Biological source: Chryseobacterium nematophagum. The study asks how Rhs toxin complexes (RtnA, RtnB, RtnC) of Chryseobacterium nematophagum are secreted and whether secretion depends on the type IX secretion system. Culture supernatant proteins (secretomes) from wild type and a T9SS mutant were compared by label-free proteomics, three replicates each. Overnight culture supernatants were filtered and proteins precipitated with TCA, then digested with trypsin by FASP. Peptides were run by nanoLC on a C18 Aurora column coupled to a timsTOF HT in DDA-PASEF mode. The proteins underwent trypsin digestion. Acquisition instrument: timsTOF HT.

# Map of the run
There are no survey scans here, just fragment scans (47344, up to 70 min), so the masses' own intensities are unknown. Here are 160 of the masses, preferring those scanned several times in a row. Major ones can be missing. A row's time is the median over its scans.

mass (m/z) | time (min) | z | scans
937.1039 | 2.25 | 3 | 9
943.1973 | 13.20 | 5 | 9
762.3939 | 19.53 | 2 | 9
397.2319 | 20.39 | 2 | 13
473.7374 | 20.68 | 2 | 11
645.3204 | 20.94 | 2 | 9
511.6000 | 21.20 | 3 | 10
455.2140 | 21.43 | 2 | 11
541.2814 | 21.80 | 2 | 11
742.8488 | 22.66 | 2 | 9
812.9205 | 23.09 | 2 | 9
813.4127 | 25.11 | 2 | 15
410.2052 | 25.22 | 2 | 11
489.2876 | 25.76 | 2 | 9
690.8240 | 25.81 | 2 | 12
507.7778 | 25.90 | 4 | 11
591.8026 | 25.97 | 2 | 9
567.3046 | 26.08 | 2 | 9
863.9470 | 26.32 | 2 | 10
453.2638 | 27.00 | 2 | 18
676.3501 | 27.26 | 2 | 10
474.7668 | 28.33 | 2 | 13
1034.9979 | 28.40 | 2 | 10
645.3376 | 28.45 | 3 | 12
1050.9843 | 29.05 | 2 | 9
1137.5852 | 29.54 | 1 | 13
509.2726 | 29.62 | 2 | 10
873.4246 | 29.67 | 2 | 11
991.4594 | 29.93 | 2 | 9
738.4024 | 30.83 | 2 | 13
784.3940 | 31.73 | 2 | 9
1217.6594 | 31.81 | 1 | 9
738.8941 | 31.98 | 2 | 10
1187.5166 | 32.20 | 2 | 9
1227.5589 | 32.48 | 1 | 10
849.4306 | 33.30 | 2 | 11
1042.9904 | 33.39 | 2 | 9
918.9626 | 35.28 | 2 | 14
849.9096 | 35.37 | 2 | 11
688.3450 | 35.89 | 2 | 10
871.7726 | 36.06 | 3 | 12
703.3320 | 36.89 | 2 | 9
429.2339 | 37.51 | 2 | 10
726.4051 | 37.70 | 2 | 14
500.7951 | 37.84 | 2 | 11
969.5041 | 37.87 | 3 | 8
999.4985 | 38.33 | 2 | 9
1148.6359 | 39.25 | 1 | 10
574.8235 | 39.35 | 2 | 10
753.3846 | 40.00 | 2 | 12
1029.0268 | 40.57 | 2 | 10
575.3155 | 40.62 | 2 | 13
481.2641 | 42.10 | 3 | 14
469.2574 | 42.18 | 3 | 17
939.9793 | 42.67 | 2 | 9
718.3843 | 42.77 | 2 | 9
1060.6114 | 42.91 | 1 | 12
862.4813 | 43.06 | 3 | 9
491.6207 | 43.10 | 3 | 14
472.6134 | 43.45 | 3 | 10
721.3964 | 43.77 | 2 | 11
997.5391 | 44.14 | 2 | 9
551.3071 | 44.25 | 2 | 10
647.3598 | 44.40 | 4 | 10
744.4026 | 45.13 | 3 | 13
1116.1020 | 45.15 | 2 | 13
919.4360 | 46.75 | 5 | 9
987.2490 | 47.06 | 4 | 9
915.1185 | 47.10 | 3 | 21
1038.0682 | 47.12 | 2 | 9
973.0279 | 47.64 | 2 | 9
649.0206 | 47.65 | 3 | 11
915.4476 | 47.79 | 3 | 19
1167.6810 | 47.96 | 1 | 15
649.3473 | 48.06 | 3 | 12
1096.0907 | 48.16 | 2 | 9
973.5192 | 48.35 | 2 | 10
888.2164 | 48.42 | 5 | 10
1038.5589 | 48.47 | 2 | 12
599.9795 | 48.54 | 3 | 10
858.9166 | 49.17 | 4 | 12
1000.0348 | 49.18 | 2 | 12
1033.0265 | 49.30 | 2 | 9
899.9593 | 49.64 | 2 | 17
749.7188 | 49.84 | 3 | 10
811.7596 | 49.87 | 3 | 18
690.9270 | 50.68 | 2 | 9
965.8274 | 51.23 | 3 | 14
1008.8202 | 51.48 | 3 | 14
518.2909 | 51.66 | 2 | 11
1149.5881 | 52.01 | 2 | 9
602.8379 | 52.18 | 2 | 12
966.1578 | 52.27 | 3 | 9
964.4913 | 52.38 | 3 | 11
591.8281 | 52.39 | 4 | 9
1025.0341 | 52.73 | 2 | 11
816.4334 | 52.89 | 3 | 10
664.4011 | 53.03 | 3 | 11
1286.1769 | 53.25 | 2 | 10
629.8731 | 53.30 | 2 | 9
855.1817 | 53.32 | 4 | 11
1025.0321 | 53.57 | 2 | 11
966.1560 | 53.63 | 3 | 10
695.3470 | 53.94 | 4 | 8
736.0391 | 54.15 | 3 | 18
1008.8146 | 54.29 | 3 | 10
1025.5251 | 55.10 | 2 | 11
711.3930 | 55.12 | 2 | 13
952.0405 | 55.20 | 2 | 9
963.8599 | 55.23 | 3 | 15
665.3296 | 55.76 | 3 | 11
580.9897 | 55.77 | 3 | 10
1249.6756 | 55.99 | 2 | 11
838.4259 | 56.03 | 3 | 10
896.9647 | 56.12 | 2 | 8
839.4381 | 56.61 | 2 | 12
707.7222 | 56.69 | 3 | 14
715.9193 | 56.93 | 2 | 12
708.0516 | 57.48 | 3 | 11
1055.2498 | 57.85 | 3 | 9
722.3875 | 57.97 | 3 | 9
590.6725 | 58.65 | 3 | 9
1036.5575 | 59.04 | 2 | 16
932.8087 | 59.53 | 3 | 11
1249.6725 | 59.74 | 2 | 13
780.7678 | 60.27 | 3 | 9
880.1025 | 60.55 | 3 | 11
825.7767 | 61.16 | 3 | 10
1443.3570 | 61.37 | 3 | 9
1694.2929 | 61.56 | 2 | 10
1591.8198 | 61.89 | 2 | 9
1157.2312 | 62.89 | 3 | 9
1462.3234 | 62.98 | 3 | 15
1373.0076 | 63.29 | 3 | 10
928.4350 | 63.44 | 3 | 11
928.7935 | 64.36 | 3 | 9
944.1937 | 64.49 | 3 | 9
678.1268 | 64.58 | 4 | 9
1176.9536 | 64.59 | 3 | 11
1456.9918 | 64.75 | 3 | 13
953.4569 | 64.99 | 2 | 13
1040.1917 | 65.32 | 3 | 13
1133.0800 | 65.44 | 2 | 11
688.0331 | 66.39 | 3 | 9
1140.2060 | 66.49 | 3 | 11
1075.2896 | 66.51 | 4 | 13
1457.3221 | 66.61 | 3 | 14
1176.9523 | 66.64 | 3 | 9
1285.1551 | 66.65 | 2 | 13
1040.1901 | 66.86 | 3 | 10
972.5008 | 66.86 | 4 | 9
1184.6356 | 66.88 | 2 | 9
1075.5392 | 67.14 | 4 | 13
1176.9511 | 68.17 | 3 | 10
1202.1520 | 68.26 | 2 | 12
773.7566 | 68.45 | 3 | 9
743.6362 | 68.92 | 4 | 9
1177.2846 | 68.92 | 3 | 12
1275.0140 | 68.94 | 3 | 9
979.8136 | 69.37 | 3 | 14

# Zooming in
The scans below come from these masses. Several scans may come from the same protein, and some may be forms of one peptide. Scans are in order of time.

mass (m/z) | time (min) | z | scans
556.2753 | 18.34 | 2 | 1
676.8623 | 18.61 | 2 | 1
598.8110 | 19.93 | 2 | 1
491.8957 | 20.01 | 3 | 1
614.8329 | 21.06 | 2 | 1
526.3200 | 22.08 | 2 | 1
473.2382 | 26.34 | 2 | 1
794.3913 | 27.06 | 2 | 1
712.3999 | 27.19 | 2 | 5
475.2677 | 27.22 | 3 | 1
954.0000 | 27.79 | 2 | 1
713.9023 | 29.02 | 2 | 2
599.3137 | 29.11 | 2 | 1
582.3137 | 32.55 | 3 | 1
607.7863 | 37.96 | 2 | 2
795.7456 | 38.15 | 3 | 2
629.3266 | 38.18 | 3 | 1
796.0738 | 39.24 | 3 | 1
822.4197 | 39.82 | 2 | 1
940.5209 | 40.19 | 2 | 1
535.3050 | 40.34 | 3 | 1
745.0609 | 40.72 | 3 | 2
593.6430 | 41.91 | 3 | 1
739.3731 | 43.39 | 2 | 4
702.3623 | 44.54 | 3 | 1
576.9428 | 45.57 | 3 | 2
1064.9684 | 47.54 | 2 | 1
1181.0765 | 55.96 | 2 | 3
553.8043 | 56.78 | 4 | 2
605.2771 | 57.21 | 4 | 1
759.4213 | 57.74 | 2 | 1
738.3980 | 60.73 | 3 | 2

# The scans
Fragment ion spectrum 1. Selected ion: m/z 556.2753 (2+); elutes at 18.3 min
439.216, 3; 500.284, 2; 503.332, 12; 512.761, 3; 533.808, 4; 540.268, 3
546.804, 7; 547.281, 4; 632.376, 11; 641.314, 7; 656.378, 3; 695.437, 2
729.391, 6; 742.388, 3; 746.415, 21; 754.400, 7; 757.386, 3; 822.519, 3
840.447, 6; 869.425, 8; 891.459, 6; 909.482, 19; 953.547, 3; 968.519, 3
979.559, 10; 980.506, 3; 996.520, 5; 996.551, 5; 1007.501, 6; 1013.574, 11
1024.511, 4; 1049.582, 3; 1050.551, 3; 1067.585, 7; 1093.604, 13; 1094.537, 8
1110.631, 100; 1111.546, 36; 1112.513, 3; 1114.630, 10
What it could be:
  SDYNESLKR: 99%
From: Gliding motility lipoprotein GldK (gldK, A0A3M7L8S6)
Marked peaks: [(503.332, "y4+"), (512.761, "y8++"), (632.376, "y5+"), (729.391, "y6-NH3+"), (746.415, "y6+"), (909.482, "y7+"), (1024.511, "y8+"), (1111.546, "prec+")]

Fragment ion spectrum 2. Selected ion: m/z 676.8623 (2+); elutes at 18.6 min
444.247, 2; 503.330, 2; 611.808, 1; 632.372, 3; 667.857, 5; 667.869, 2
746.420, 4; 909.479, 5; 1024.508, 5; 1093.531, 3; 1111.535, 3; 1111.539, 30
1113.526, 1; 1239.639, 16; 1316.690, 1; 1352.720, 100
Compared with scan 1, the neutral mass is about 241.17 Da heavier. The peaks in common include that scan's y4+, y5+, y6+, y7+ and y8+.
What it could be:
  LKSDYNESLKR: 99%
From: Gliding motility lipoprotein GldK (gldK, A0A3M7L8S6)
Marked peaks: [(444.247, "b4+"), (503.330, "y4+"), (611.808, "y10-NH3++"), (632.372, "y5+"), (667.857, "prec-H2O++"), (746.420, "y6+"), (909.479, "y7+"), (1024.508, "y8+"), (1093.531, "y9-H2O+"), (1111.539, "y9+"), (1239.639, "y10+"), (1352.720, "prec+")]

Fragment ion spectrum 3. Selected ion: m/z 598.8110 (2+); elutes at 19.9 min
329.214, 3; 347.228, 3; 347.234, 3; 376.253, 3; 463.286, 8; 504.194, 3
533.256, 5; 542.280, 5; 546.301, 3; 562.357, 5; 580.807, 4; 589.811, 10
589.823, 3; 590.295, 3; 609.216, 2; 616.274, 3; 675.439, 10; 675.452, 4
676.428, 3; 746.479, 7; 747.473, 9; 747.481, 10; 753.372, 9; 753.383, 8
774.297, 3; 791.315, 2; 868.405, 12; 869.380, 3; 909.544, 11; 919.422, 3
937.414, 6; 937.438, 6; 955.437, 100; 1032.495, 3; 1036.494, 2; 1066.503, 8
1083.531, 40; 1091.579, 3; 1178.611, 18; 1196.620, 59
Relative to scan 2, the neutral mass is about 156.10 Da lighter. Shifted by that mass: scan 2's y4+ to 347.228 (y3+ here), y7+ to 753.383 (y6+ here), y8+ to 868.405 (y7+ here), y9+ to 955.437 (y8+ here), y10+ to 1083.531 (y9+ here).
What it could be:
  LKSDYNESLK: 99%
From: Gliding motility lipoprotein GldK (gldK, A0A3M7L8S6)
Marked peaks: [(329.214, "b3+"), (347.228, "y3+"), (533.256, "y9-H2O++"), (542.280, "y9++"), (589.811, "prec-H2O++"), (590.295, "prec-NH3++"), (753.383, "y6+"), (868.405, "y7+"), (919.422, "b8-H2O+"), (937.438, "b8+"), (955.437, "y8+"), (1032.495, "b9-H2O+"), (1066.503, "y9-NH3+"), (1083.531, "y9+"), (1196.620, "prec+")]
Likely also present: NGNYALVSTKK, 2+, precursor 597.83. Ions: y3+ 376.253, y4+ 463.286, y5+ 562.357, y6+ 675.439, y7+ 746.479, y8+ 909.544

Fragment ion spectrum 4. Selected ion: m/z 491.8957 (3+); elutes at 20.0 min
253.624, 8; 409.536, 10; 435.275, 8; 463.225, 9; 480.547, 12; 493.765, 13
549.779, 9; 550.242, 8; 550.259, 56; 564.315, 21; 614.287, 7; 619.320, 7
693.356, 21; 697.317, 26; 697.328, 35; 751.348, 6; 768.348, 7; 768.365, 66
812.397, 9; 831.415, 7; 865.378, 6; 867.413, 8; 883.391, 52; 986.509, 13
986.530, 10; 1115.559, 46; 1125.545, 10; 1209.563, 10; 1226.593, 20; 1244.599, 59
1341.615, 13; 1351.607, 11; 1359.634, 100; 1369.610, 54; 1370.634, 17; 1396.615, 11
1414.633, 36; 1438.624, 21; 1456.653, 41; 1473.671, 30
What it could be:
  NDEERHEEFIR: 99%
From: Probable ATP-binding protein YbiT (D1631_01175, A0A3M7LGC0)
Marked peaks: [(435.275, "y3+"), (493.765, "y7++"), (549.779, "y8-NH3++"), (564.315, "y4+"), (614.287, "y9-NH3++"), (693.356, "y5+"), (812.397, "y6-H2O+"), (986.509, "y7+"), (1115.559, "y8+"), (1226.593, "y9-H2O+"), (1244.599, "y9+"), (1341.615, "y10-H2O+"), (1359.634, "y10+"), (1473.671, "prec+")]
Likely also present: VDAFSSNSR, 2+, precursor 491.73. Ions: y4+ 463.225, y5+ 550.259, y6+ 697.328, y7+ 768.365, y8+ 883.391

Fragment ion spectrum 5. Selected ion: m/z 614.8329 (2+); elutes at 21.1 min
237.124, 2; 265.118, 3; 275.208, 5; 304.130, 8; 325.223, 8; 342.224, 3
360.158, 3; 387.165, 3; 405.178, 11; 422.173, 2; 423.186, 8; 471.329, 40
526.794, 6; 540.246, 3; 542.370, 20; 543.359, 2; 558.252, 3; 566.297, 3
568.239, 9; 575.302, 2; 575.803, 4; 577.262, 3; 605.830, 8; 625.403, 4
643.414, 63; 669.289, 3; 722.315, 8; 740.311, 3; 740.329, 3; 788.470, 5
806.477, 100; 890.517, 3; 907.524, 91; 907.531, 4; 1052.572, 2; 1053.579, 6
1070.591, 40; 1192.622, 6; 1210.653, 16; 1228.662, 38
What it could be:
  GTYTYTAPVKK: 99%
From: Gliding motility lipoprotein GldK (gldK, A0A3M7L8S6)
Marked peaks: [(237.124, "int. TY-CO"), (265.118, "int. TY"), (275.208, "y2+"), (304.130, "b3-H2O+"), (325.223, "int. PVK"), (405.178, "b4-H2O+"), (423.186, "b4+"), (471.329, "y4+"), (526.794, "y9-H2O++"), (542.370, "y5+"), (568.239, "b5-H2O+"), (605.830, "prec-H2O++"), (625.403, "y6-H2O+"), (643.414, "y6+"), (669.289, "b6-H2O+"), (740.329, "b7-H2O+"), (788.470, "y7-H2O+"), (806.477, "y7+"), (907.524, "y8+"), (1052.572, "y9-H2O+"), (1070.591, "y9+"), (1228.662, "prec+")]

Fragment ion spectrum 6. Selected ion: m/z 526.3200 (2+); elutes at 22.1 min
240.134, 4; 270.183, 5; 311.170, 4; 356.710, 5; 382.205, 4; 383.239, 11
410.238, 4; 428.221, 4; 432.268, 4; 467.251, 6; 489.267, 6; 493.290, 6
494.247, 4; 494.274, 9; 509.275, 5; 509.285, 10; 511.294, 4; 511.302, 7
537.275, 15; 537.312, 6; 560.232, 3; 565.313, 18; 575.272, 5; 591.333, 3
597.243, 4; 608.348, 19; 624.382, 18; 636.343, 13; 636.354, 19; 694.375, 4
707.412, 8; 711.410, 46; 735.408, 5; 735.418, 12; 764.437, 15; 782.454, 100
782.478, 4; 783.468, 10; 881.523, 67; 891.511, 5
What it could be:
  AVVASIQHVK: 99%
From: Phosphoribosylformylglycinamidine synthase (D1632_12975, A0A3M7L7D6)
Marked peaks: [(270.183, "b3+"), (383.239, "y3+"), (410.238, "b5-H2O+"), (493.290, "y4-H2O+"), (494.274, "y4-NH3+"), (511.302, "y4+"), (624.382, "y5+"), (694.375, "y6-NH3+"), (711.410, "y6+"), (764.437, "y7-H2O+"), (782.454, "y7+"), (881.523, "y8+")]

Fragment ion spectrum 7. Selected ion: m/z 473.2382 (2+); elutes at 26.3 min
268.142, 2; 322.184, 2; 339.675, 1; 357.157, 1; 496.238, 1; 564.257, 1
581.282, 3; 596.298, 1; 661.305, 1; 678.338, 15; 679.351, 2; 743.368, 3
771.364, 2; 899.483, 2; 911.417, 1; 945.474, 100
What it could be:
  (pyro)-QRPMQFR: 99%
From: Gliding motility lipoprotein GldK (gldK, A0A3M7L8S6)
Marked peaks: [(268.142, "b2+"), (322.184, "y2+"), (339.675, "y5++"), (496.238, "b4+"), (564.257, "y4-NH3+"), (581.282, "y4+"), (661.305, "y5-NH3+"), (678.338, "y5+"), (743.368, "a6+"), (771.364, "b6+"), (945.474, "prec+")]

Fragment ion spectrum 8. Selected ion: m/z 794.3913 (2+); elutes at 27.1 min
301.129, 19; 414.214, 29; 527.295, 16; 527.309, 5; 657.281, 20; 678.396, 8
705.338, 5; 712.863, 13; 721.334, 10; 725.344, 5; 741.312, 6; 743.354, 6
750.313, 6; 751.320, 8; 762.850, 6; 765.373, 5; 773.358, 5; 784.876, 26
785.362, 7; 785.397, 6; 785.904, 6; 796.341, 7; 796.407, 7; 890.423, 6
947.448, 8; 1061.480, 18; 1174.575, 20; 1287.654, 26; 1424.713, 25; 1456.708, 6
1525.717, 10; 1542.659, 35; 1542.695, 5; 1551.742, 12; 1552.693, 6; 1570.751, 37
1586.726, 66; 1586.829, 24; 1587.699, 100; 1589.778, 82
What it could be:
  YHLINGNASNLDEK: 99%
From: M13 family peptidase (D1632_14280, A0A3M7LC85)
Marked peaks: [(301.129, "b2+"), (414.214, "b3+"), (527.295, "b4+"), (705.338, "y6+"), (712.863, "y13++"), (721.334, "b13++"), (785.397, "prec-H2O++"), (785.904, "prec-H2O++ 13C"), (890.423, "y8+"), (947.448, "y9+"), (1061.480, "y10+"), (1174.575, "y11+"), (1287.654, "y12+"), (1424.713, "y13+")]

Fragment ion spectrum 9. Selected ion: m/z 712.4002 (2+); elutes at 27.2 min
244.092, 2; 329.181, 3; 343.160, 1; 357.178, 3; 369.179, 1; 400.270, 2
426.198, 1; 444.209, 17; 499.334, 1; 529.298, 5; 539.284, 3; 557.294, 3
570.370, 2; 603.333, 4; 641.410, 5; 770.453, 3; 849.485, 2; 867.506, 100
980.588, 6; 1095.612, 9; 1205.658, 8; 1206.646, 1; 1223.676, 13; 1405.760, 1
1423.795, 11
What it could be:
  TVQDIPEAAVKPR: 99%
From: Gliding motility lipoprotein GldK (gldK, A0A3M7L8S6)
Marked peaks: [(244.092, "int. QD"), (329.181, "b3+"), (343.160, "int. VQD"), (357.178, "int. QDI"), (369.179, "int. PEAA"), (400.270, "y3+"), (426.198, "b4-H2O+"), (444.209, "b4+"), (499.334, "y4+"), (529.298, "a5+"), (539.284, "b5-H2O+"), (557.294, "b5+"), (570.370, "y5+"), (603.333, "y11-H2O++"), (641.410, "y6+"), (770.453, "y7+"), (867.506, "y8+"), (980.588, "y9+"), (1095.612, "y10+"), (1205.658, "y11-H2O+"), (1206.646, "y11-NH3+"), (1223.676, "y11+"), (1423.795, "prec+")]

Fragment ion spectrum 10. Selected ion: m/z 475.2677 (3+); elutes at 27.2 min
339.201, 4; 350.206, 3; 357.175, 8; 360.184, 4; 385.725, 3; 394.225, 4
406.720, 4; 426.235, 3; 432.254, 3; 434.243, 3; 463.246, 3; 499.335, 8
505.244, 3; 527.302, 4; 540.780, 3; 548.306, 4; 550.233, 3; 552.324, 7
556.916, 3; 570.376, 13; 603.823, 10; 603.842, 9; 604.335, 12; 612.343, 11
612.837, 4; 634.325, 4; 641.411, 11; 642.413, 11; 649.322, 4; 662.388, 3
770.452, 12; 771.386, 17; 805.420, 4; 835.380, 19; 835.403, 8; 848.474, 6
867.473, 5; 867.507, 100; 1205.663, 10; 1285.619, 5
Same neutral mass as scan 9, in a different charge state and at about the same time. The peaks in common include that scan's y4+, y5+, y6+, y7+ and y8+.
What it could be:
  TVQDIPEAAVKPR: 99%
From: Gliding motility lipoprotein GldK (gldK, A0A3M7L8S6)
Marked peaks: [(357.175, "int. QDI"), (385.725, "y7++"), (499.335, "y4+"), (548.306, "y10++"), (570.376, "y5+"), (603.823, "y11-NH3++"), (612.343, "y11++"), (641.411, "y6+"), (770.452, "y7+"), (867.507, "y8+"), (1205.663, "y11-H2O+")]

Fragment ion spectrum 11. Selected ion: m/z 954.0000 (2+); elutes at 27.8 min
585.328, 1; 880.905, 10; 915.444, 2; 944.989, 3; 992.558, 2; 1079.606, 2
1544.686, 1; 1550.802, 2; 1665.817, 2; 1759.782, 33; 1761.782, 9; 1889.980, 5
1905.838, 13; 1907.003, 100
What it could be:
  IKDLDENSPTLAHNAIR: 90%
From: Phosphoribosylformylglycinamidine synthase (D1632_12975, A0A3M7L7D6)
Marked peaks: [(585.328, "b5+"), (915.444, "b8+"), (944.989, "prec-H2O++"), (992.558, "y9+"), (1079.606, "y10+"), (1550.802, "y14+"), (1665.817, "y15+"), (1907.003, "prec+")]

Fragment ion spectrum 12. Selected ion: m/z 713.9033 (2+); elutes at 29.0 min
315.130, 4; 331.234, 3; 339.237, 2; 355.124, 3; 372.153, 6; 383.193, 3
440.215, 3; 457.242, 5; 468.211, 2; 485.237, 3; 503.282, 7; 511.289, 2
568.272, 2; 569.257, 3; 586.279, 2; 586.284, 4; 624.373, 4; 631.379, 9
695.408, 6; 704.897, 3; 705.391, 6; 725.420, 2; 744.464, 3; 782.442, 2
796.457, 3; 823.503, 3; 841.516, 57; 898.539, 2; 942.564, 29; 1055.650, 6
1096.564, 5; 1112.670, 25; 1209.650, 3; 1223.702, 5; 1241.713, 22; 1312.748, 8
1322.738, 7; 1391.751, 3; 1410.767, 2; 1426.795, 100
What it could be:
  NAEGLTPIKGDLAK: 99%
From: M13 family peptidase (D1632_14280, A0A3M7LC85)
Marked peaks: [(315.130, "b3+"), (331.234, "y3+"), (339.237, "int. PIK"), (355.124, "b4-NH3+"), (372.153, "b4+"), (457.242, "a5+"), (468.211, "b5-NH3+"), (485.237, "b5+"), (503.282, "y5+"), (511.289, "int. PIKGD"), (568.272, "b6-H2O+"), (569.257, "b6-NH3+"), (586.284, "b6+"), (624.373, "int. PIKGDL"), (631.379, "y6+"), (704.897, "prec-H2O++"), (705.391, "prec-NH3++"), (744.464, "y7+"), (823.503, "y8-H2O+"), (841.516, "y8+"), (942.564, "y9+"), (1055.650, "y10+"), (1096.564, "b11+"), (1112.670, "y11+"), (1209.650, "b12+"), (1223.702, "y12-H2O+"), (1241.713, "y12+"), (1312.748, "y13+"), (1426.795, "prec+")]

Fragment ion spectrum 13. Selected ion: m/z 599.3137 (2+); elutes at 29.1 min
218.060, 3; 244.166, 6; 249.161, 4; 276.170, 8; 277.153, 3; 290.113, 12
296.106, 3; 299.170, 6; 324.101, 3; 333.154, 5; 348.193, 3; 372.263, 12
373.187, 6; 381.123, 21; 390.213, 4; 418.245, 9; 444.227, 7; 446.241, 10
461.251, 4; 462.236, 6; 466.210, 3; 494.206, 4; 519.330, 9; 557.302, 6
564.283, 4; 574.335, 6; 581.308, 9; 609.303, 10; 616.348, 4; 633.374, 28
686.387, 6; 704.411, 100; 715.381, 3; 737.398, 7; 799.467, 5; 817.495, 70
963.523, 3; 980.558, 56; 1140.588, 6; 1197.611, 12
What it could be:
  GC(cam)YLANFKPK: 99%
From: Gliding motility lipoprotein GldK (gldK, A0A3M7L8S6)
Marked peaks: [(218.060, "b2+"), (244.166, "y2+"), (249.161, "int. YL-CO"), (276.170, "int. FK"), (277.153, "int. YL"), (296.106, "int. C(cam)Y-CO"), (299.170, "int. LAN"), (324.101, "int. C(cam)Y"), (333.154, "int. ANF"), (348.193, "int. YLA"), (372.263, "y3+"), (381.123, "b3+"), (390.213, "int. NFK"), (446.241, "int. LANF"), (461.251, "int. ANFK"), (462.236, "int. YLAN"), (466.210, "a4+"), (494.206, "b4+"), (519.330, "y4+"), (616.348, "y5-NH3+"), (633.374, "y5+"), (704.411, "y6+"), (817.495, "y7+"), (963.523, "y8-NH3+"), (980.558, "y8+"), (1140.588, "y9+"), (1197.611, "prec+")]

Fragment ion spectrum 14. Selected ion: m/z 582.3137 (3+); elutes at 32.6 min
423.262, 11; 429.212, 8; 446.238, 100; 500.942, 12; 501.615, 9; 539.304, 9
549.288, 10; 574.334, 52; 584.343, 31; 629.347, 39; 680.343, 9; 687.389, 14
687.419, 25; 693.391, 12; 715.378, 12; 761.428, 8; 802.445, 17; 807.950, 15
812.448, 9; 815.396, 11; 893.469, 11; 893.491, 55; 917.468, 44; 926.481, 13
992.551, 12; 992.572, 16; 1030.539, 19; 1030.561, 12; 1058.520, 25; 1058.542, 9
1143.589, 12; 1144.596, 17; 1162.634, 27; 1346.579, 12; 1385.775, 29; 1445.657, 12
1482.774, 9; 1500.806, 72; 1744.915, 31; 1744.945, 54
What it could be:
  MIDKLNIDDIKPSSR: 99%
From: Probable ATP-binding protein YbiT (D1631_01175, A0A3M7LGC0)
Marked peaks: [(429.212, "y4-NH3+"), (446.238, "y4+"), (500.942, "y13+++"), (574.334, "y5+"), (629.347, "y11++"), (687.389, "a6+"), (687.419, "y6+"), (693.391, "y12++"), (715.378, "b6+"), (802.445, "y7+"), (917.468, "y8+"), (926.481, "b8-NH3+"), (1030.561, "y9+"), (1058.520, "b9+"), (1144.596, "y10+"), (1385.775, "y12+"), (1482.774, "y13-H2O+"), (1500.806, "y13+")]

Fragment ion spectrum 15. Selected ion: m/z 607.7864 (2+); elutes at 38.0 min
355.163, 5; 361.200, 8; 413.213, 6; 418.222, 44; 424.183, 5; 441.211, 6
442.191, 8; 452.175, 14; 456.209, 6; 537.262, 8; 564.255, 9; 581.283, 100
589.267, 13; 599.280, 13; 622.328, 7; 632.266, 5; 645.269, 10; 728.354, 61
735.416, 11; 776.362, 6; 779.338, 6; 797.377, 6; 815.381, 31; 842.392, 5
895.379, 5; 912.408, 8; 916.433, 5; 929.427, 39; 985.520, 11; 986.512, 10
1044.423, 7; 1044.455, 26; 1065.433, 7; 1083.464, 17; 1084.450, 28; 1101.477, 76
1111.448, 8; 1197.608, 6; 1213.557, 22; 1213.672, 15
What it could be:
  LGDNSFYGWR: 99%
From: M13 family peptidase (D1632_14280, A0A3M7LC85)
Marked peaks: [(361.200, "y2+"), (418.222, "y3+"), (456.209, "y7-H2O++"), (564.255, "y4-NH3+"), (581.283, "y4+"), (728.354, "y5+"), (779.338, "b7-H2O+"), (797.377, "y6-H2O+"), (815.381, "y6+"), (912.408, "y7-NH3+"), (929.427, "y7+"), (1044.455, "y8+"), (1083.464, "y9-H2O+"), (1084.450, "y9-NH3+"), (1101.477, "y9+")]

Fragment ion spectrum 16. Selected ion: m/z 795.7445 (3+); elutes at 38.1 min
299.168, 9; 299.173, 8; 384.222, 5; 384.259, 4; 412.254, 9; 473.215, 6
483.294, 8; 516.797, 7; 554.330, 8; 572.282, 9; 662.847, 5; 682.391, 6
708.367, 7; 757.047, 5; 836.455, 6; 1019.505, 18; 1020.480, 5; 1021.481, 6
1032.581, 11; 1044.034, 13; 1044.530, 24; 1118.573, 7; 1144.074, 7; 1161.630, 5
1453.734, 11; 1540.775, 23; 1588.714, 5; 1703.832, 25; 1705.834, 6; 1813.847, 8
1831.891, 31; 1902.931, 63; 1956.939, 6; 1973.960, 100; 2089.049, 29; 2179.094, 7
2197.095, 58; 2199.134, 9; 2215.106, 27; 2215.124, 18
What it could be:
  VAQLAAQYSEYEPVKGSFVNGK: 99%
From: M13 family peptidase (D1632_14280, A0A3M7LC85)
Marked peaks: [(299.173, "b3+"), (384.259, "a4+"), (412.254, "b4+"), (483.294, "b5+"), (516.797, "y10++"), (554.330, "b6+"), (662.847, "y12++"), (682.391, "b7+"), (708.367, "y7+"), (836.455, "y8+"), (1032.581, "y10+"), (1044.034, "y19++"), (1044.530, "y19++ 13C"), (1161.630, "y11+"), (1453.734, "y13+"), (1540.775, "y14+"), (1703.832, "y15+"), (1831.891, "y16+"), (1902.931, "y17+"), (1956.939, "y18-NH3+"), (1973.960, "y18+"), (2197.095, "y20-H2O+"), (2215.106, "y20+")]

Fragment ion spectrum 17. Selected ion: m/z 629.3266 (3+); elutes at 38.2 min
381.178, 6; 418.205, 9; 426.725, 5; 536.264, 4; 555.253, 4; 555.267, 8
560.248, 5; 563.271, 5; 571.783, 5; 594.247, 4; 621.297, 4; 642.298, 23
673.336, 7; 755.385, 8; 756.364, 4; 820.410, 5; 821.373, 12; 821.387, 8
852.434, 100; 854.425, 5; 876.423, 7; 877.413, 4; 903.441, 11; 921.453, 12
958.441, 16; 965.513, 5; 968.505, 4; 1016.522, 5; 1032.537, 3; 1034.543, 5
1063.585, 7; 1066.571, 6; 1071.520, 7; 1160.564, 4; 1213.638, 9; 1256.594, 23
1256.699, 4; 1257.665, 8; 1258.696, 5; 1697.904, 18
What it could be:
  GMKDQIFTIPLSHGEGR: 99%
From: Phosphoribosylformylglycinamidine synthase (D1632_12975, A0A3M7L7D6)
Marked peaks: [(418.205, "y4+"), (426.725, "y8++"), (555.267, "y5+"), (560.248, "b5+"), (642.298, "y6+"), (673.336, "b6+"), (755.385, "y7+"), (820.410, "b7+"), (852.434, "y8+"), (903.441, "b8-H2O+"), (921.453, "b8+"), (965.513, "y9+"), (1016.522, "b9-H2O+"), (1034.543, "b9+"), (1066.571, "y10+"), (1213.638, "y11+"), (1697.904, "y15+")]

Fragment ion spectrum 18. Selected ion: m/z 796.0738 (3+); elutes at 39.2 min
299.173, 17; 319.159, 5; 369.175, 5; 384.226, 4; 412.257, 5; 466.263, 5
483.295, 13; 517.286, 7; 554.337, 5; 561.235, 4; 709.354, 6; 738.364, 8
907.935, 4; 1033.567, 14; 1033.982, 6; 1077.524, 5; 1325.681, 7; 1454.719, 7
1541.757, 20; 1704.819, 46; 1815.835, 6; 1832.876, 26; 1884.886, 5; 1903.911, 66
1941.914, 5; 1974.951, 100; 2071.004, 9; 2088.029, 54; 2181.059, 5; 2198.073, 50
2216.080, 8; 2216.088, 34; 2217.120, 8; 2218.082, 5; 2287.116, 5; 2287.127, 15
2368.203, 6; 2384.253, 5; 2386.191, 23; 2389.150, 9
Against scan 16, the neutral mass is about 0.99 Da heavier. Recurring here: scan 16's b3+, b4+, b5+ and b6+. Shifted by that mass, divided by the ion's charge: that scan's y7+ to 709.354, y10+ to 1033.567, y10++ to 517.286, y13+ to 1454.719, y14+ to 1541.757.
What it could be:
  VAQLAAQYSEYEPVKGSFVN(deam)GK: 95%
From: M13 family peptidase (D1632_14280, A0A3M7LC85)
Marked peaks: [(299.173, "b3+"), (319.159, "y3+"), (384.226, "int. AQLA"), (412.257, "b4+"), (466.263, "b5-NH3+"), (483.295, "b5+"), (517.286, "y10++"), (554.337, "b6+"), (709.354, "y7+"), (907.935, "y16-H2O++"), (1033.567, "y10+"), (1325.681, "y12+"), (1454.719, "y13+"), (1541.757, "y14+"), (1704.819, "y15+"), (1815.835, "y16-NH3+"), (1832.876, "y16+"), (1903.911, "y17+"), (1974.951, "y18+"), (2071.004, "y19-NH3+"), (2088.029, "y19+"), (2198.073, "y20-H2O+"), (2216.088, "y20+"), (2287.127, "y21+"), (2386.191, "prec+")]

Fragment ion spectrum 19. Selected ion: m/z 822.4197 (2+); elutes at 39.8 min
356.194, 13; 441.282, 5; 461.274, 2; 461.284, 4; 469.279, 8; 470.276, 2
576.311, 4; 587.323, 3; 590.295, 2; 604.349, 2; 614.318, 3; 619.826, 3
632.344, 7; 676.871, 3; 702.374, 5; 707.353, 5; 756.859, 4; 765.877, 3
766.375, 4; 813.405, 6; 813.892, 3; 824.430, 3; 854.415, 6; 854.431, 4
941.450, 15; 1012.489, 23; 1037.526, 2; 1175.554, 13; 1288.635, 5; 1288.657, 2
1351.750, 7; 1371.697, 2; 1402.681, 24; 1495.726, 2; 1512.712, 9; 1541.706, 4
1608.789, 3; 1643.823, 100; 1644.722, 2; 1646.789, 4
What it could be:
  IQNLYASFMDTGKR: 99%
From: M13 family peptidase (D1632_14280, A0A3M7LC85)
Marked peaks: [(356.194, "b3+"), (441.282, "a4+"), (461.284, "y4+"), (469.279, "b4+"), (576.311, "y5+"), (604.349, "a5+"), (632.344, "b5+"), (707.353, "y6+"), (765.877, "y13++"), (766.375, "y13++ 13C"), (813.405, "prec-H2O++"), (854.415, "y7+"), (941.450, "y8+"), (1012.489, "y9+"), (1175.554, "y10+"), (1288.635, "y11+"), (1402.681, "y12+"), (1643.823, "prec+")]

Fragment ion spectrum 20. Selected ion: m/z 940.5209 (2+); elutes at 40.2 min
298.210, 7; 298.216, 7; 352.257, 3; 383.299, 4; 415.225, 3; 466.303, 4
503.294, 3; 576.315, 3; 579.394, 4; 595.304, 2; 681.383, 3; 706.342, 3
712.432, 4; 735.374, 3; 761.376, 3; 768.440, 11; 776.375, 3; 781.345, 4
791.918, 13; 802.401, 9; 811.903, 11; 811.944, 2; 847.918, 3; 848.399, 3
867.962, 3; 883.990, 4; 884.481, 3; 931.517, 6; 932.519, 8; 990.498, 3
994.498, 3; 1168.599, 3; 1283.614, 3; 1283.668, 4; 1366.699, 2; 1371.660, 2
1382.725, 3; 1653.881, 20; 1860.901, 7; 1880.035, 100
What it could be:
  IIALSVDGVEDHKGWIK: 99%
From: Peroxiredoxin (D1632_16730, A0A3M7L7N2)
Marked peaks: [(298.210, "b3+"), (503.294, "y4+"), (579.394, "b6-H2O+"), (712.432, "b7+"), (735.374, "y13++"), (768.440, "y6+"), (791.918, "y14++"), (802.401, "b15-NH3++"), (883.990, "y16++"), (931.517, "prec-H2O++"), (994.498, "y8-H2O+"), (1168.599, "y10+"), (1283.614, "y11+"), (1382.725, "y12+"), (1653.881, "y15+"), (1880.035, "prec+")]

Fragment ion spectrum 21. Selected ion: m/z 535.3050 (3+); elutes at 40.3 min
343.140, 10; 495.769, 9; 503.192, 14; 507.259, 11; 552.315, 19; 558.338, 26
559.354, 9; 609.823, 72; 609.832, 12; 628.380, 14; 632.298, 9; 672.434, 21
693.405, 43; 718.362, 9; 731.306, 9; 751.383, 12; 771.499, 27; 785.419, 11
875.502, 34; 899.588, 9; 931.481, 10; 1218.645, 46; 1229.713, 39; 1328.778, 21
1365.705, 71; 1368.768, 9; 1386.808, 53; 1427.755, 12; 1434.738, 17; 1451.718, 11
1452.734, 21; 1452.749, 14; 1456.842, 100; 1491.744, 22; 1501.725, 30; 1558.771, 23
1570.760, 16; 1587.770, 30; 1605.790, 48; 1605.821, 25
What it could be:
  FAGVNTDKVIIGELK: 99%
From: M13 family peptidase (D1632_14280, A0A3M7LC85)
Marked peaks: [(558.338, "y10++"), (672.434, "y6+"), (693.405, "y13++"), (771.499, "y7+"), (899.588, "y8+"), (1229.713, "y11+"), (1328.778, "y12+"), (1368.768, "y13-NH3+"), (1456.842, "y14+")]

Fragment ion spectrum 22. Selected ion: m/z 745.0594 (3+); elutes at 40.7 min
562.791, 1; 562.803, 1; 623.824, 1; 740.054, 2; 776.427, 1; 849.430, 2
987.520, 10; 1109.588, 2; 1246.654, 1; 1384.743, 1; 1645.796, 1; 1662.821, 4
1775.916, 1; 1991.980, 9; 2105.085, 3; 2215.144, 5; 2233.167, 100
What it could be:
  KISELYDFIHPNASATATVR: 90%
From: Peroxiredoxin (D1632_16730, A0A3M7L7N2)
Marked peaks: [(562.791, "y11++"), (623.824, "b10++"), (776.427, "y8+"), (849.430, "b7+"), (987.520, "y10+"), (1109.588, "b9+"), (1246.654, "b10+"), (1384.743, "y13+"), (1645.796, "y15-NH3+"), (1662.821, "y15+"), (1775.916, "y16+"), (1991.980, "y18+"), (2105.085, "y19+"), (2233.167, "prec+")]

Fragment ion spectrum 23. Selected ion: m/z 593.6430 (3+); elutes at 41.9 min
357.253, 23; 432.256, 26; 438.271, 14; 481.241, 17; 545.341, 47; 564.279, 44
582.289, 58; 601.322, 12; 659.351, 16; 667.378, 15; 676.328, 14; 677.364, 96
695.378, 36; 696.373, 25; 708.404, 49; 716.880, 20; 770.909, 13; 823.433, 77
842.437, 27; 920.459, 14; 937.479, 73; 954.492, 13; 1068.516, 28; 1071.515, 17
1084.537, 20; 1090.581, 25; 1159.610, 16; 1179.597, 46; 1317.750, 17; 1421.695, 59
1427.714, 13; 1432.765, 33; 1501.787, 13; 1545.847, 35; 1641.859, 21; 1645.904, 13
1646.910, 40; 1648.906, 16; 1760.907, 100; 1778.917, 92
What it could be:
  HTLETIFNDYIEKR: 99%
From: Phosphoribosylformylglycinamidine synthase (D1632_12975, A0A3M7L7D6)
Marked peaks: [(432.256, "y3+"), (481.241, "b4+"), (545.341, "y4+"), (564.279, "b5-H2O+"), (582.289, "b5+"), (667.378, "a6+"), (677.364, "b6-H2O+"), (695.378, "b6+"), (708.404, "y5+"), (770.909, "y12++"), (823.433, "y6+"), (842.437, "b7+"), (920.459, "y7-NH3+"), (937.479, "y7+"), (1071.515, "b9+"), (1084.537, "y8+"), (1179.597, "y9-H2O+"), (1427.714, "y11+"), (1641.859, "y13+"), (1778.917, "prec+")]

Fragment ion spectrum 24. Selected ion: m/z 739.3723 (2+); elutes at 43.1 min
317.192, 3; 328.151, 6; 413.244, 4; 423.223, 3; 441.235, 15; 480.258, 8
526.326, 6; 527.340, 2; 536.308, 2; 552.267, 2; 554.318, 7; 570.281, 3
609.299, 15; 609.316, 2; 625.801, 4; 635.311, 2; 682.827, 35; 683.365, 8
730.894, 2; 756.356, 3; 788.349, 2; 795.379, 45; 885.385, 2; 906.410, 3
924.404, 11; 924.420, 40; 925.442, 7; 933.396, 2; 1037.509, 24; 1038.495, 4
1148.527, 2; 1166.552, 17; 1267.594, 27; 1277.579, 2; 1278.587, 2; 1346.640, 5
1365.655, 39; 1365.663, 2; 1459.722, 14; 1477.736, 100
What it could be:
  LPTEIEWEYAAR: 99%
From: Gliding motility lipoprotein GldK (gldK, A0A3M7L8S6)
Marked peaks: [(317.192, "y3+"), (328.151, "int. PTE"), (423.223, "b4-H2O+"), (441.235, "b4+"), (480.258, "y4+"), (526.326, "a5+"), (536.308, "b5-H2O+"), (554.318, "b5+"), (570.281, "int. PTEIE"), (609.299, "y5+"), (682.827, "y11++"), (683.365, "b6+"), (756.356, "int. PTEIEW"), (795.379, "y6+"), (906.410, "y7-H2O+"), (924.420, "y7+"), (1037.509, "y8+"), (1148.527, "y9-H2O+"), (1166.552, "y9+"), (1267.594, "y10+"), (1346.640, "y11-H2O+"), (1477.736, "prec+")]

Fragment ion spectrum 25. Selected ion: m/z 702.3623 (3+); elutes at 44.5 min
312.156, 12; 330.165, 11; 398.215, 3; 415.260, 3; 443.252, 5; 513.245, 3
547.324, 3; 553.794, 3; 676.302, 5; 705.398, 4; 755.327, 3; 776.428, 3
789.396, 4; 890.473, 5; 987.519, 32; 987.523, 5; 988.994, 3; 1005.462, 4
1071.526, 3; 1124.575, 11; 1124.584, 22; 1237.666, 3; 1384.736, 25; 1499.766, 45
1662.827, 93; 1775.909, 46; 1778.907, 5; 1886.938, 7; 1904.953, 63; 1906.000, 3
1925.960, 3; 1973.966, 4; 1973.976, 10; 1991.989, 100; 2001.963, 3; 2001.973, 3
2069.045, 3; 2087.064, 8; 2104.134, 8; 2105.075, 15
Compared with scan 22, this peptide measures about 128.09 Da lighter. Shared peaks include scan 22's y8+, y10+, y13+, y15+, y16+ and y18+.
What it could be:
  ISELYDFIHPNASATATVR: 99%
From: Peroxiredoxin (D1632_16730, A0A3M7L7N2)
Marked peaks: [(312.156, "b3-H2O+"), (330.165, "b3+"), (443.252, "b4+"), (513.245, "int. DFIH"), (547.324, "y5+"), (553.794, "y11-H2O++"), (776.428, "y8+"), (890.473, "y9+"), (987.523, "y10+"), (1124.584, "y11+"), (1237.666, "y12+"), (1384.736, "y13+"), (1499.766, "y14+"), (1662.827, "y15+"), (1775.909, "y16+"), (1886.938, "y17-H2O+"), (1904.953, "y17+"), (1973.976, "y18-H2O+"), (1991.989, "y18+"), (2105.075, "prec+")]

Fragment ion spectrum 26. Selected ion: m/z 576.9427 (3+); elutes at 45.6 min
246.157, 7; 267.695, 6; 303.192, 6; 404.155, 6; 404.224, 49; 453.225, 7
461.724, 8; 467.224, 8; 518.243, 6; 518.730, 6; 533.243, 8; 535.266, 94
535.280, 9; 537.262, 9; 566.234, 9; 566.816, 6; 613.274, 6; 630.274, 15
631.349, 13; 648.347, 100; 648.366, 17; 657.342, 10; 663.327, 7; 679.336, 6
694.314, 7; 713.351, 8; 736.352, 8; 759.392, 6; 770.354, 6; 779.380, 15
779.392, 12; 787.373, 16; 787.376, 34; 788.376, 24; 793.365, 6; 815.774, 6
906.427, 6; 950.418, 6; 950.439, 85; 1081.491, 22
What it could be:
  GGSWKDVGYMLMTGAR: 90%
From: Gliding motility lipoprotein GldK (gldK, A0A3M7L8S6)
Marked peaks: [(246.157, "y2+"), (404.224, "y4+"), (518.243, "y5-NH3+"), (535.266, "y5+"), (613.274, "b6-H2O+"), (648.347, "y6+"), (770.354, "b8-NH3+"), (779.392, "y7+"), (787.373, "b8+"), (950.439, "b9+"), (1081.491, "b10+")]

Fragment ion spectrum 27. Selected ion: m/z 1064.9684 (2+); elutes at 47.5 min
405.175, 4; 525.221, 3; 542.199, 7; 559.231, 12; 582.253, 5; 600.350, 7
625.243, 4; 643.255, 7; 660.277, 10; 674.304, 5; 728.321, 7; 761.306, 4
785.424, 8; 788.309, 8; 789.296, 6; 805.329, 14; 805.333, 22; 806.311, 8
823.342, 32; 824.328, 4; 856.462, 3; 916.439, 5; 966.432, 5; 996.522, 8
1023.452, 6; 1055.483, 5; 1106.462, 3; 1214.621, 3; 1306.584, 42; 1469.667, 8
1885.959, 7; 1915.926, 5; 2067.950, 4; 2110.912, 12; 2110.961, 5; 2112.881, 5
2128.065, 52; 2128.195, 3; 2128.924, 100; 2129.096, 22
What it could be:
  GGMQNATYPWGGPYLMDDR: 90%
From: Gliding motility lipoprotein GldK (gldK, A0A3M7L8S6)
Marked peaks: [(405.175, "y3+"), (542.199, "b6-NH3+"), (559.231, "b6+"), (643.255, "b7-NH3+"), (660.277, "b7+"), (805.329, "b8-H2O+"), (806.311, "b8-NH3+"), (823.342, "b8+"), (966.432, "y8+"), (1023.452, "y9+"), (1106.462, "b10+"), (1306.584, "y11+"), (1469.667, "y12+"), (2128.924, "prec+")]

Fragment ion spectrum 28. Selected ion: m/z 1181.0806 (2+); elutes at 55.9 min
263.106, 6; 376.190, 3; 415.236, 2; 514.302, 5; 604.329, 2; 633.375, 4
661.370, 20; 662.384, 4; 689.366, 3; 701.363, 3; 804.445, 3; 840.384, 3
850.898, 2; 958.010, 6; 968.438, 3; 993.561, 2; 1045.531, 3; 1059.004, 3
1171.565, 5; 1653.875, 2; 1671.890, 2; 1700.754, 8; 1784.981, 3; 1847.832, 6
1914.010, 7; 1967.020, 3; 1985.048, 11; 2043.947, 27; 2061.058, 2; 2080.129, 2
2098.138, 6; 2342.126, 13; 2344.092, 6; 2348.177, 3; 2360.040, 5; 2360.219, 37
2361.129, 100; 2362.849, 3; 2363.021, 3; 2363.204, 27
What it could be:
  VFAPVFPGTNC(cam)EYDTLNAFAK: 90%
From: Phosphoribosylformylglycinamidine synthase (D1632_12975, A0A3M7L7D6)
Marked peaks: [(415.236, "b4+"), (514.302, "b5+"), (633.375, "a6+"), (661.370, "b6+"), (1171.565, "y10+"), (1700.754, "y15+"), (1847.832, "y16+"), (2043.947, "y18+"), (2361.129, "prec+")]

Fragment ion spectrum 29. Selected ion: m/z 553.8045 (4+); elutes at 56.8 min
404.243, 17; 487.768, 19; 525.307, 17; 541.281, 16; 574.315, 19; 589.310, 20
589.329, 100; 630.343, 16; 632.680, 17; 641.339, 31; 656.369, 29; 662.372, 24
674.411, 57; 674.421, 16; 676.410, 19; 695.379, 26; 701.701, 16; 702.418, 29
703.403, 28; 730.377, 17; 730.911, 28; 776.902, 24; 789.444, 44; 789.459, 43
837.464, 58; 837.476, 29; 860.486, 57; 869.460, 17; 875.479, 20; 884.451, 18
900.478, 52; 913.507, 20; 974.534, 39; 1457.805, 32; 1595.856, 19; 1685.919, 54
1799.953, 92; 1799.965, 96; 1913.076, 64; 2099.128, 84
What it could be:
  IDAINNLKDLQHYLLEATK: 90%
From: M13 family peptidase (D1632_14280, A0A3M7LC85)
Marked peaks: [(487.768, "y8++"), (674.411, "y6+"), (837.476, "y7+"), (900.478, "y15++"), (974.534, "y8+"), (1685.919, "y14+"), (1799.965, "y15+"), (1913.076, "y16+"), (2099.128, "y18+")]
Likely also present: GGAGLQFVAASIANSGLK, 3+, precursor 554.30. Ions: y6+ 589.329, y7+ 702.418, y8+ 789.444, y9+ 860.486

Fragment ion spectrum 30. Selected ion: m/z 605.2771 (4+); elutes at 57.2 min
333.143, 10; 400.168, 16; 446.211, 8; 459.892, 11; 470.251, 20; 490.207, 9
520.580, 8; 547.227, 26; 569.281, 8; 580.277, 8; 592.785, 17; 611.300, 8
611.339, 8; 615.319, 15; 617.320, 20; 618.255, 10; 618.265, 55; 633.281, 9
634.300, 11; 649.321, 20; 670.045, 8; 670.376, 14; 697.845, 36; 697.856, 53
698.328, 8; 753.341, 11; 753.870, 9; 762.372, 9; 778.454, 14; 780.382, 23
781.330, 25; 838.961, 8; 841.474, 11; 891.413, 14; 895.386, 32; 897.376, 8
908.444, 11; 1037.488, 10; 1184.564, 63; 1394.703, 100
What it could be:
  DFHFAYNEPLFEQYFWHK: 99%
From: Gliding motility lipoprotein GldK (gldK, A0A3M7L8S6)
Marked peaks: [(400.168, "b3+"), (446.211, "y6-NH3++"), (470.251, "y3+"), (547.227, "b4+"), (592.785, "y8++"), (615.319, "int. PLFEQ"), (617.320, "y4+"), (618.265, "b5+"), (649.321, "y9++"), (697.845, "y10++"), (753.341, "a6+"), (753.870, "y11-NH3++"), (762.372, "y11++"), (780.382, "y5+"), (781.330, "b6+"), (891.413, "y6-NH3+"), (895.386, "b7+"), (908.444, "y6+"), (1037.488, "y7+"), (1184.564, "y8+"), (1394.703, "y10+")]

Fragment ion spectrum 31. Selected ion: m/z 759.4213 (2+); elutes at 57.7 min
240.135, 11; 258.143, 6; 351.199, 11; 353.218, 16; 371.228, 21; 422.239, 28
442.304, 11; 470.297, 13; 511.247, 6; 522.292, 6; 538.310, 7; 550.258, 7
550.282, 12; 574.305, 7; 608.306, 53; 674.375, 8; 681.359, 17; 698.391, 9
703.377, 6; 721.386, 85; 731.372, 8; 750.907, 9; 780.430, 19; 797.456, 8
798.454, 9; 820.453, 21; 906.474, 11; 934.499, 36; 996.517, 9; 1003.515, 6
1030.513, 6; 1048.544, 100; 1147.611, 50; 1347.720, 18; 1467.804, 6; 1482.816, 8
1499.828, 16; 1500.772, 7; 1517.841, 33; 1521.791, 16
What it could be:
  GLSLVNNVLGEAFGK: 99%
From: M13 family peptidase (D1632_14280, A0A3M7LC85)
Marked peaks: [(240.135, "b3-H2O+"), (258.143, "b3+"), (351.199, "y3+"), (353.218, "b4-H2O+"), (371.228, "b4+"), (422.239, "y4+"), (442.304, "a5+"), (470.297, "b5+"), (574.305, "y11++"), (608.306, "y6+"), (674.375, "y13++"), (681.359, "b7-NH3+"), (698.391, "b7+"), (703.377, "y7-H2O+"), (721.386, "y7+"), (750.907, "prec-NH3++"), (780.430, "b8-NH3+"), (797.456, "b8+"), (820.453, "y8+"), (934.499, "y9+"), (1030.513, "y10-H2O+"), (1048.544, "y10+"), (1147.611, "y11+"), (1347.720, "y13+"), (1517.841, "prec+")]

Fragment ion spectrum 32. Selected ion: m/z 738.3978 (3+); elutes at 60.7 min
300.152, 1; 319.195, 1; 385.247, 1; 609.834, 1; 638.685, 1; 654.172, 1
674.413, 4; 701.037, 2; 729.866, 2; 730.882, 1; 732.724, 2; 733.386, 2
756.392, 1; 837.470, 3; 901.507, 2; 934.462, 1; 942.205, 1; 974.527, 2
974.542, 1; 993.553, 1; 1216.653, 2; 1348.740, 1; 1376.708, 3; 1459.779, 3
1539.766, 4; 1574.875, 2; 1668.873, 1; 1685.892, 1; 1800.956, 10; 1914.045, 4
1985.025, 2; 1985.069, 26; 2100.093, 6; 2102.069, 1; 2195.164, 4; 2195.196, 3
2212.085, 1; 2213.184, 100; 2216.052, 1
Compared with scan 29, the neutral mass is about 0.98 Da heavier. Shared peaks include scan 29's y6+, y7+ and y8+. Moved by the same mass: scan 29's y15+ to 1800.956, y16+ to 1914.045, y18+ to 2100.093.
What it could be:
  IDAINNLKDLQ(deam)HYLLEATK: 95%
From: M13 family peptidase (D1632_14280, A0A3M7LC85)
Marked peaks: [(300.152, "b3+"), (319.195, "y3+"), (638.685, "y16+++"), (674.413, "y6+"), (732.724, "prec-NH3+++"), (837.470, "y7+"), (974.527, "y8+"), (1216.653, "y10+"), (1376.708, "b12+"), (1459.779, "y12+"), (1539.766, "b13+"), (1668.873, "y14-H2O+"), (1800.956, "y15+"), (1914.045, "y16+"), (1985.069, "y17+"), (2100.093, "y18+"), (2213.184, "prec+")]

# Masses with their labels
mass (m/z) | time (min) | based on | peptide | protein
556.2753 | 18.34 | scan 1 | SDYNESLKR | gldK
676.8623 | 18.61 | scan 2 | LKSDYNESLKR | gldK
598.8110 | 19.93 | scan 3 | LKSDYNESLK | gldK
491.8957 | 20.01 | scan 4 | NDEERHEEFIR | Probable ATP-binding protein YbiT (A0A3M7LGC0)
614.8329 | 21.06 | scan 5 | GTYTYTAPVKK | gldK
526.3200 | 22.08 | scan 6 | AVVASIQHVK | Phosphoribosylformylglycinamidine synthase (A0A3M7L7D6)
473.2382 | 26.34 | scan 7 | (pyro)-QRPMQFR | gldK
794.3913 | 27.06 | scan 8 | YHLINGNASNLDEK | M13 family peptidase (A0A3M7LC85)
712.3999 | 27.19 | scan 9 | TVQDIPEAAVKPR | gldK
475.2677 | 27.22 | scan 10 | TVQDIPEAAVKPR | gldK
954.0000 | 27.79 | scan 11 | IKDLDENSPTLAHNAIR | Phosphoribosylformylglycinamidine synthase (A0A3M7L7D6)
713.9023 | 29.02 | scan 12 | NAEGLTPIKGDLAK | M13 family peptidase (A0A3M7LC85)
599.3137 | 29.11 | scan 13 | GC(cam)YLANFKPK | gldK
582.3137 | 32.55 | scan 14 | MIDKLNIDDIKPSSR | Probable ATP-binding protein YbiT (A0A3M7LGC0)
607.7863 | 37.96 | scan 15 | LGDNSFYGWR | M13 family peptidase (A0A3M7LC85)
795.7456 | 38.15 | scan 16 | VAQLAAQYSEYEPVKGSFVNGK | M13 family peptidase (A0A3M7LC85)
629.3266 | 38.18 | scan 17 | GMKDQIFTIPLSHGEGR | Phosphoribosylformylglycinamidine synthase (A0A3M7L7D6)
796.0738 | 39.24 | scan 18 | VAQLAAQYSEYEPVKGSFVN(deam)GK | M13 family peptidase (A0A3M7LC85)
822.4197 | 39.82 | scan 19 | IQNLYASFMDTGKR | M13 family peptidase (A0A3M7LC85)
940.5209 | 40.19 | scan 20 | IIALSVDGVEDHKGWIK | Peroxiredoxin (A0A3M7L7N2)
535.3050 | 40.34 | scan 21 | FAGVNTDKVIIGELK | M13 family peptidase (A0A3M7LC85)
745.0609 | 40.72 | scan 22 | KISELYDFIHPNASATATVR | Peroxiredoxin (A0A3M7L7N2)
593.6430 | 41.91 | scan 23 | HTLETIFNDYIEKR | Phosphoribosylformylglycinamidine synthase (A0A3M7L7D6)
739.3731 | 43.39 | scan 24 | LPTEIEWEYAAR | gldK
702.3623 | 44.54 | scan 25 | ISELYDFIHPNASATATVR | Peroxiredoxin (A0A3M7L7N2)
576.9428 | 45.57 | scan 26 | GGSWKDVGYMLMTGAR | gldK
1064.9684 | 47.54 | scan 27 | GGMQNATYPWGGPYLMDDR | gldK
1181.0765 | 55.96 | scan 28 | VFAPVFPGTNC(cam)EYDTLNAFAK | Phosphoribosylformylglycinamidine synthase (A0A3M7L7D6)
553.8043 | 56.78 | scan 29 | IDAINNLKDLQHYLLEATK | M13 family peptidase (A0A3M7LC85)
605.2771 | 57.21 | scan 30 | DFHFAYNEPLFEQYFWHK | gldK
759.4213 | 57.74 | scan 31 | GLSLVNNVLGEAFGK | M13 family peptidase (A0A3M7LC85)
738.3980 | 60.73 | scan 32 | IDAINNLKDLQ(deam)HYLLEATK | M13 family peptidase (A0A3M7LC85)

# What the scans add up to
- Scans 1, 2, 3, 5, 7, 9, 10, 13, 24, 26, 27 and 30: 11 peptides of Gliding motility lipoprotein GldK (gldK, A0A3M7L8S6). These scans cover residues 251-268, 293-303, 306-353, 364-374, 424-439 and 455-467 of its 471 residues.
- Scans 4 and 14: 2 peptides of Probable ATP-binding protein YbiT (D1631_01175, A0A3M7LGC0). These scans cover residues 288-302 and 411-421 of its 540 residues.
- Scans 6, 11, 17, 23 and 28: 5 peptides of Phosphoribosylformylglycinamidine synthase (D1632_12975, A0A3M7L7D6). These scans cover residues 28-37, 238-251, 972-992, 1090-1106 and 1127-1143 of its 1231 residues.
- Scans 8, 12, 15, 16, 18, 19, 21, 29, 31 and 32: 8 peptides of M13 family peptidase (D1632_14280, A0A3M7LC85). These scans cover residues 122-178, 289-303, 326-339, 365-379 and 569-590 of its 698 residues.
- Scans 20, 22 and 25: 3 peptides of Peroxiredoxin (D1632_16730, A0A3M7L7N2). These scans cover residues 66-82 and 103-122 of its 211 residues.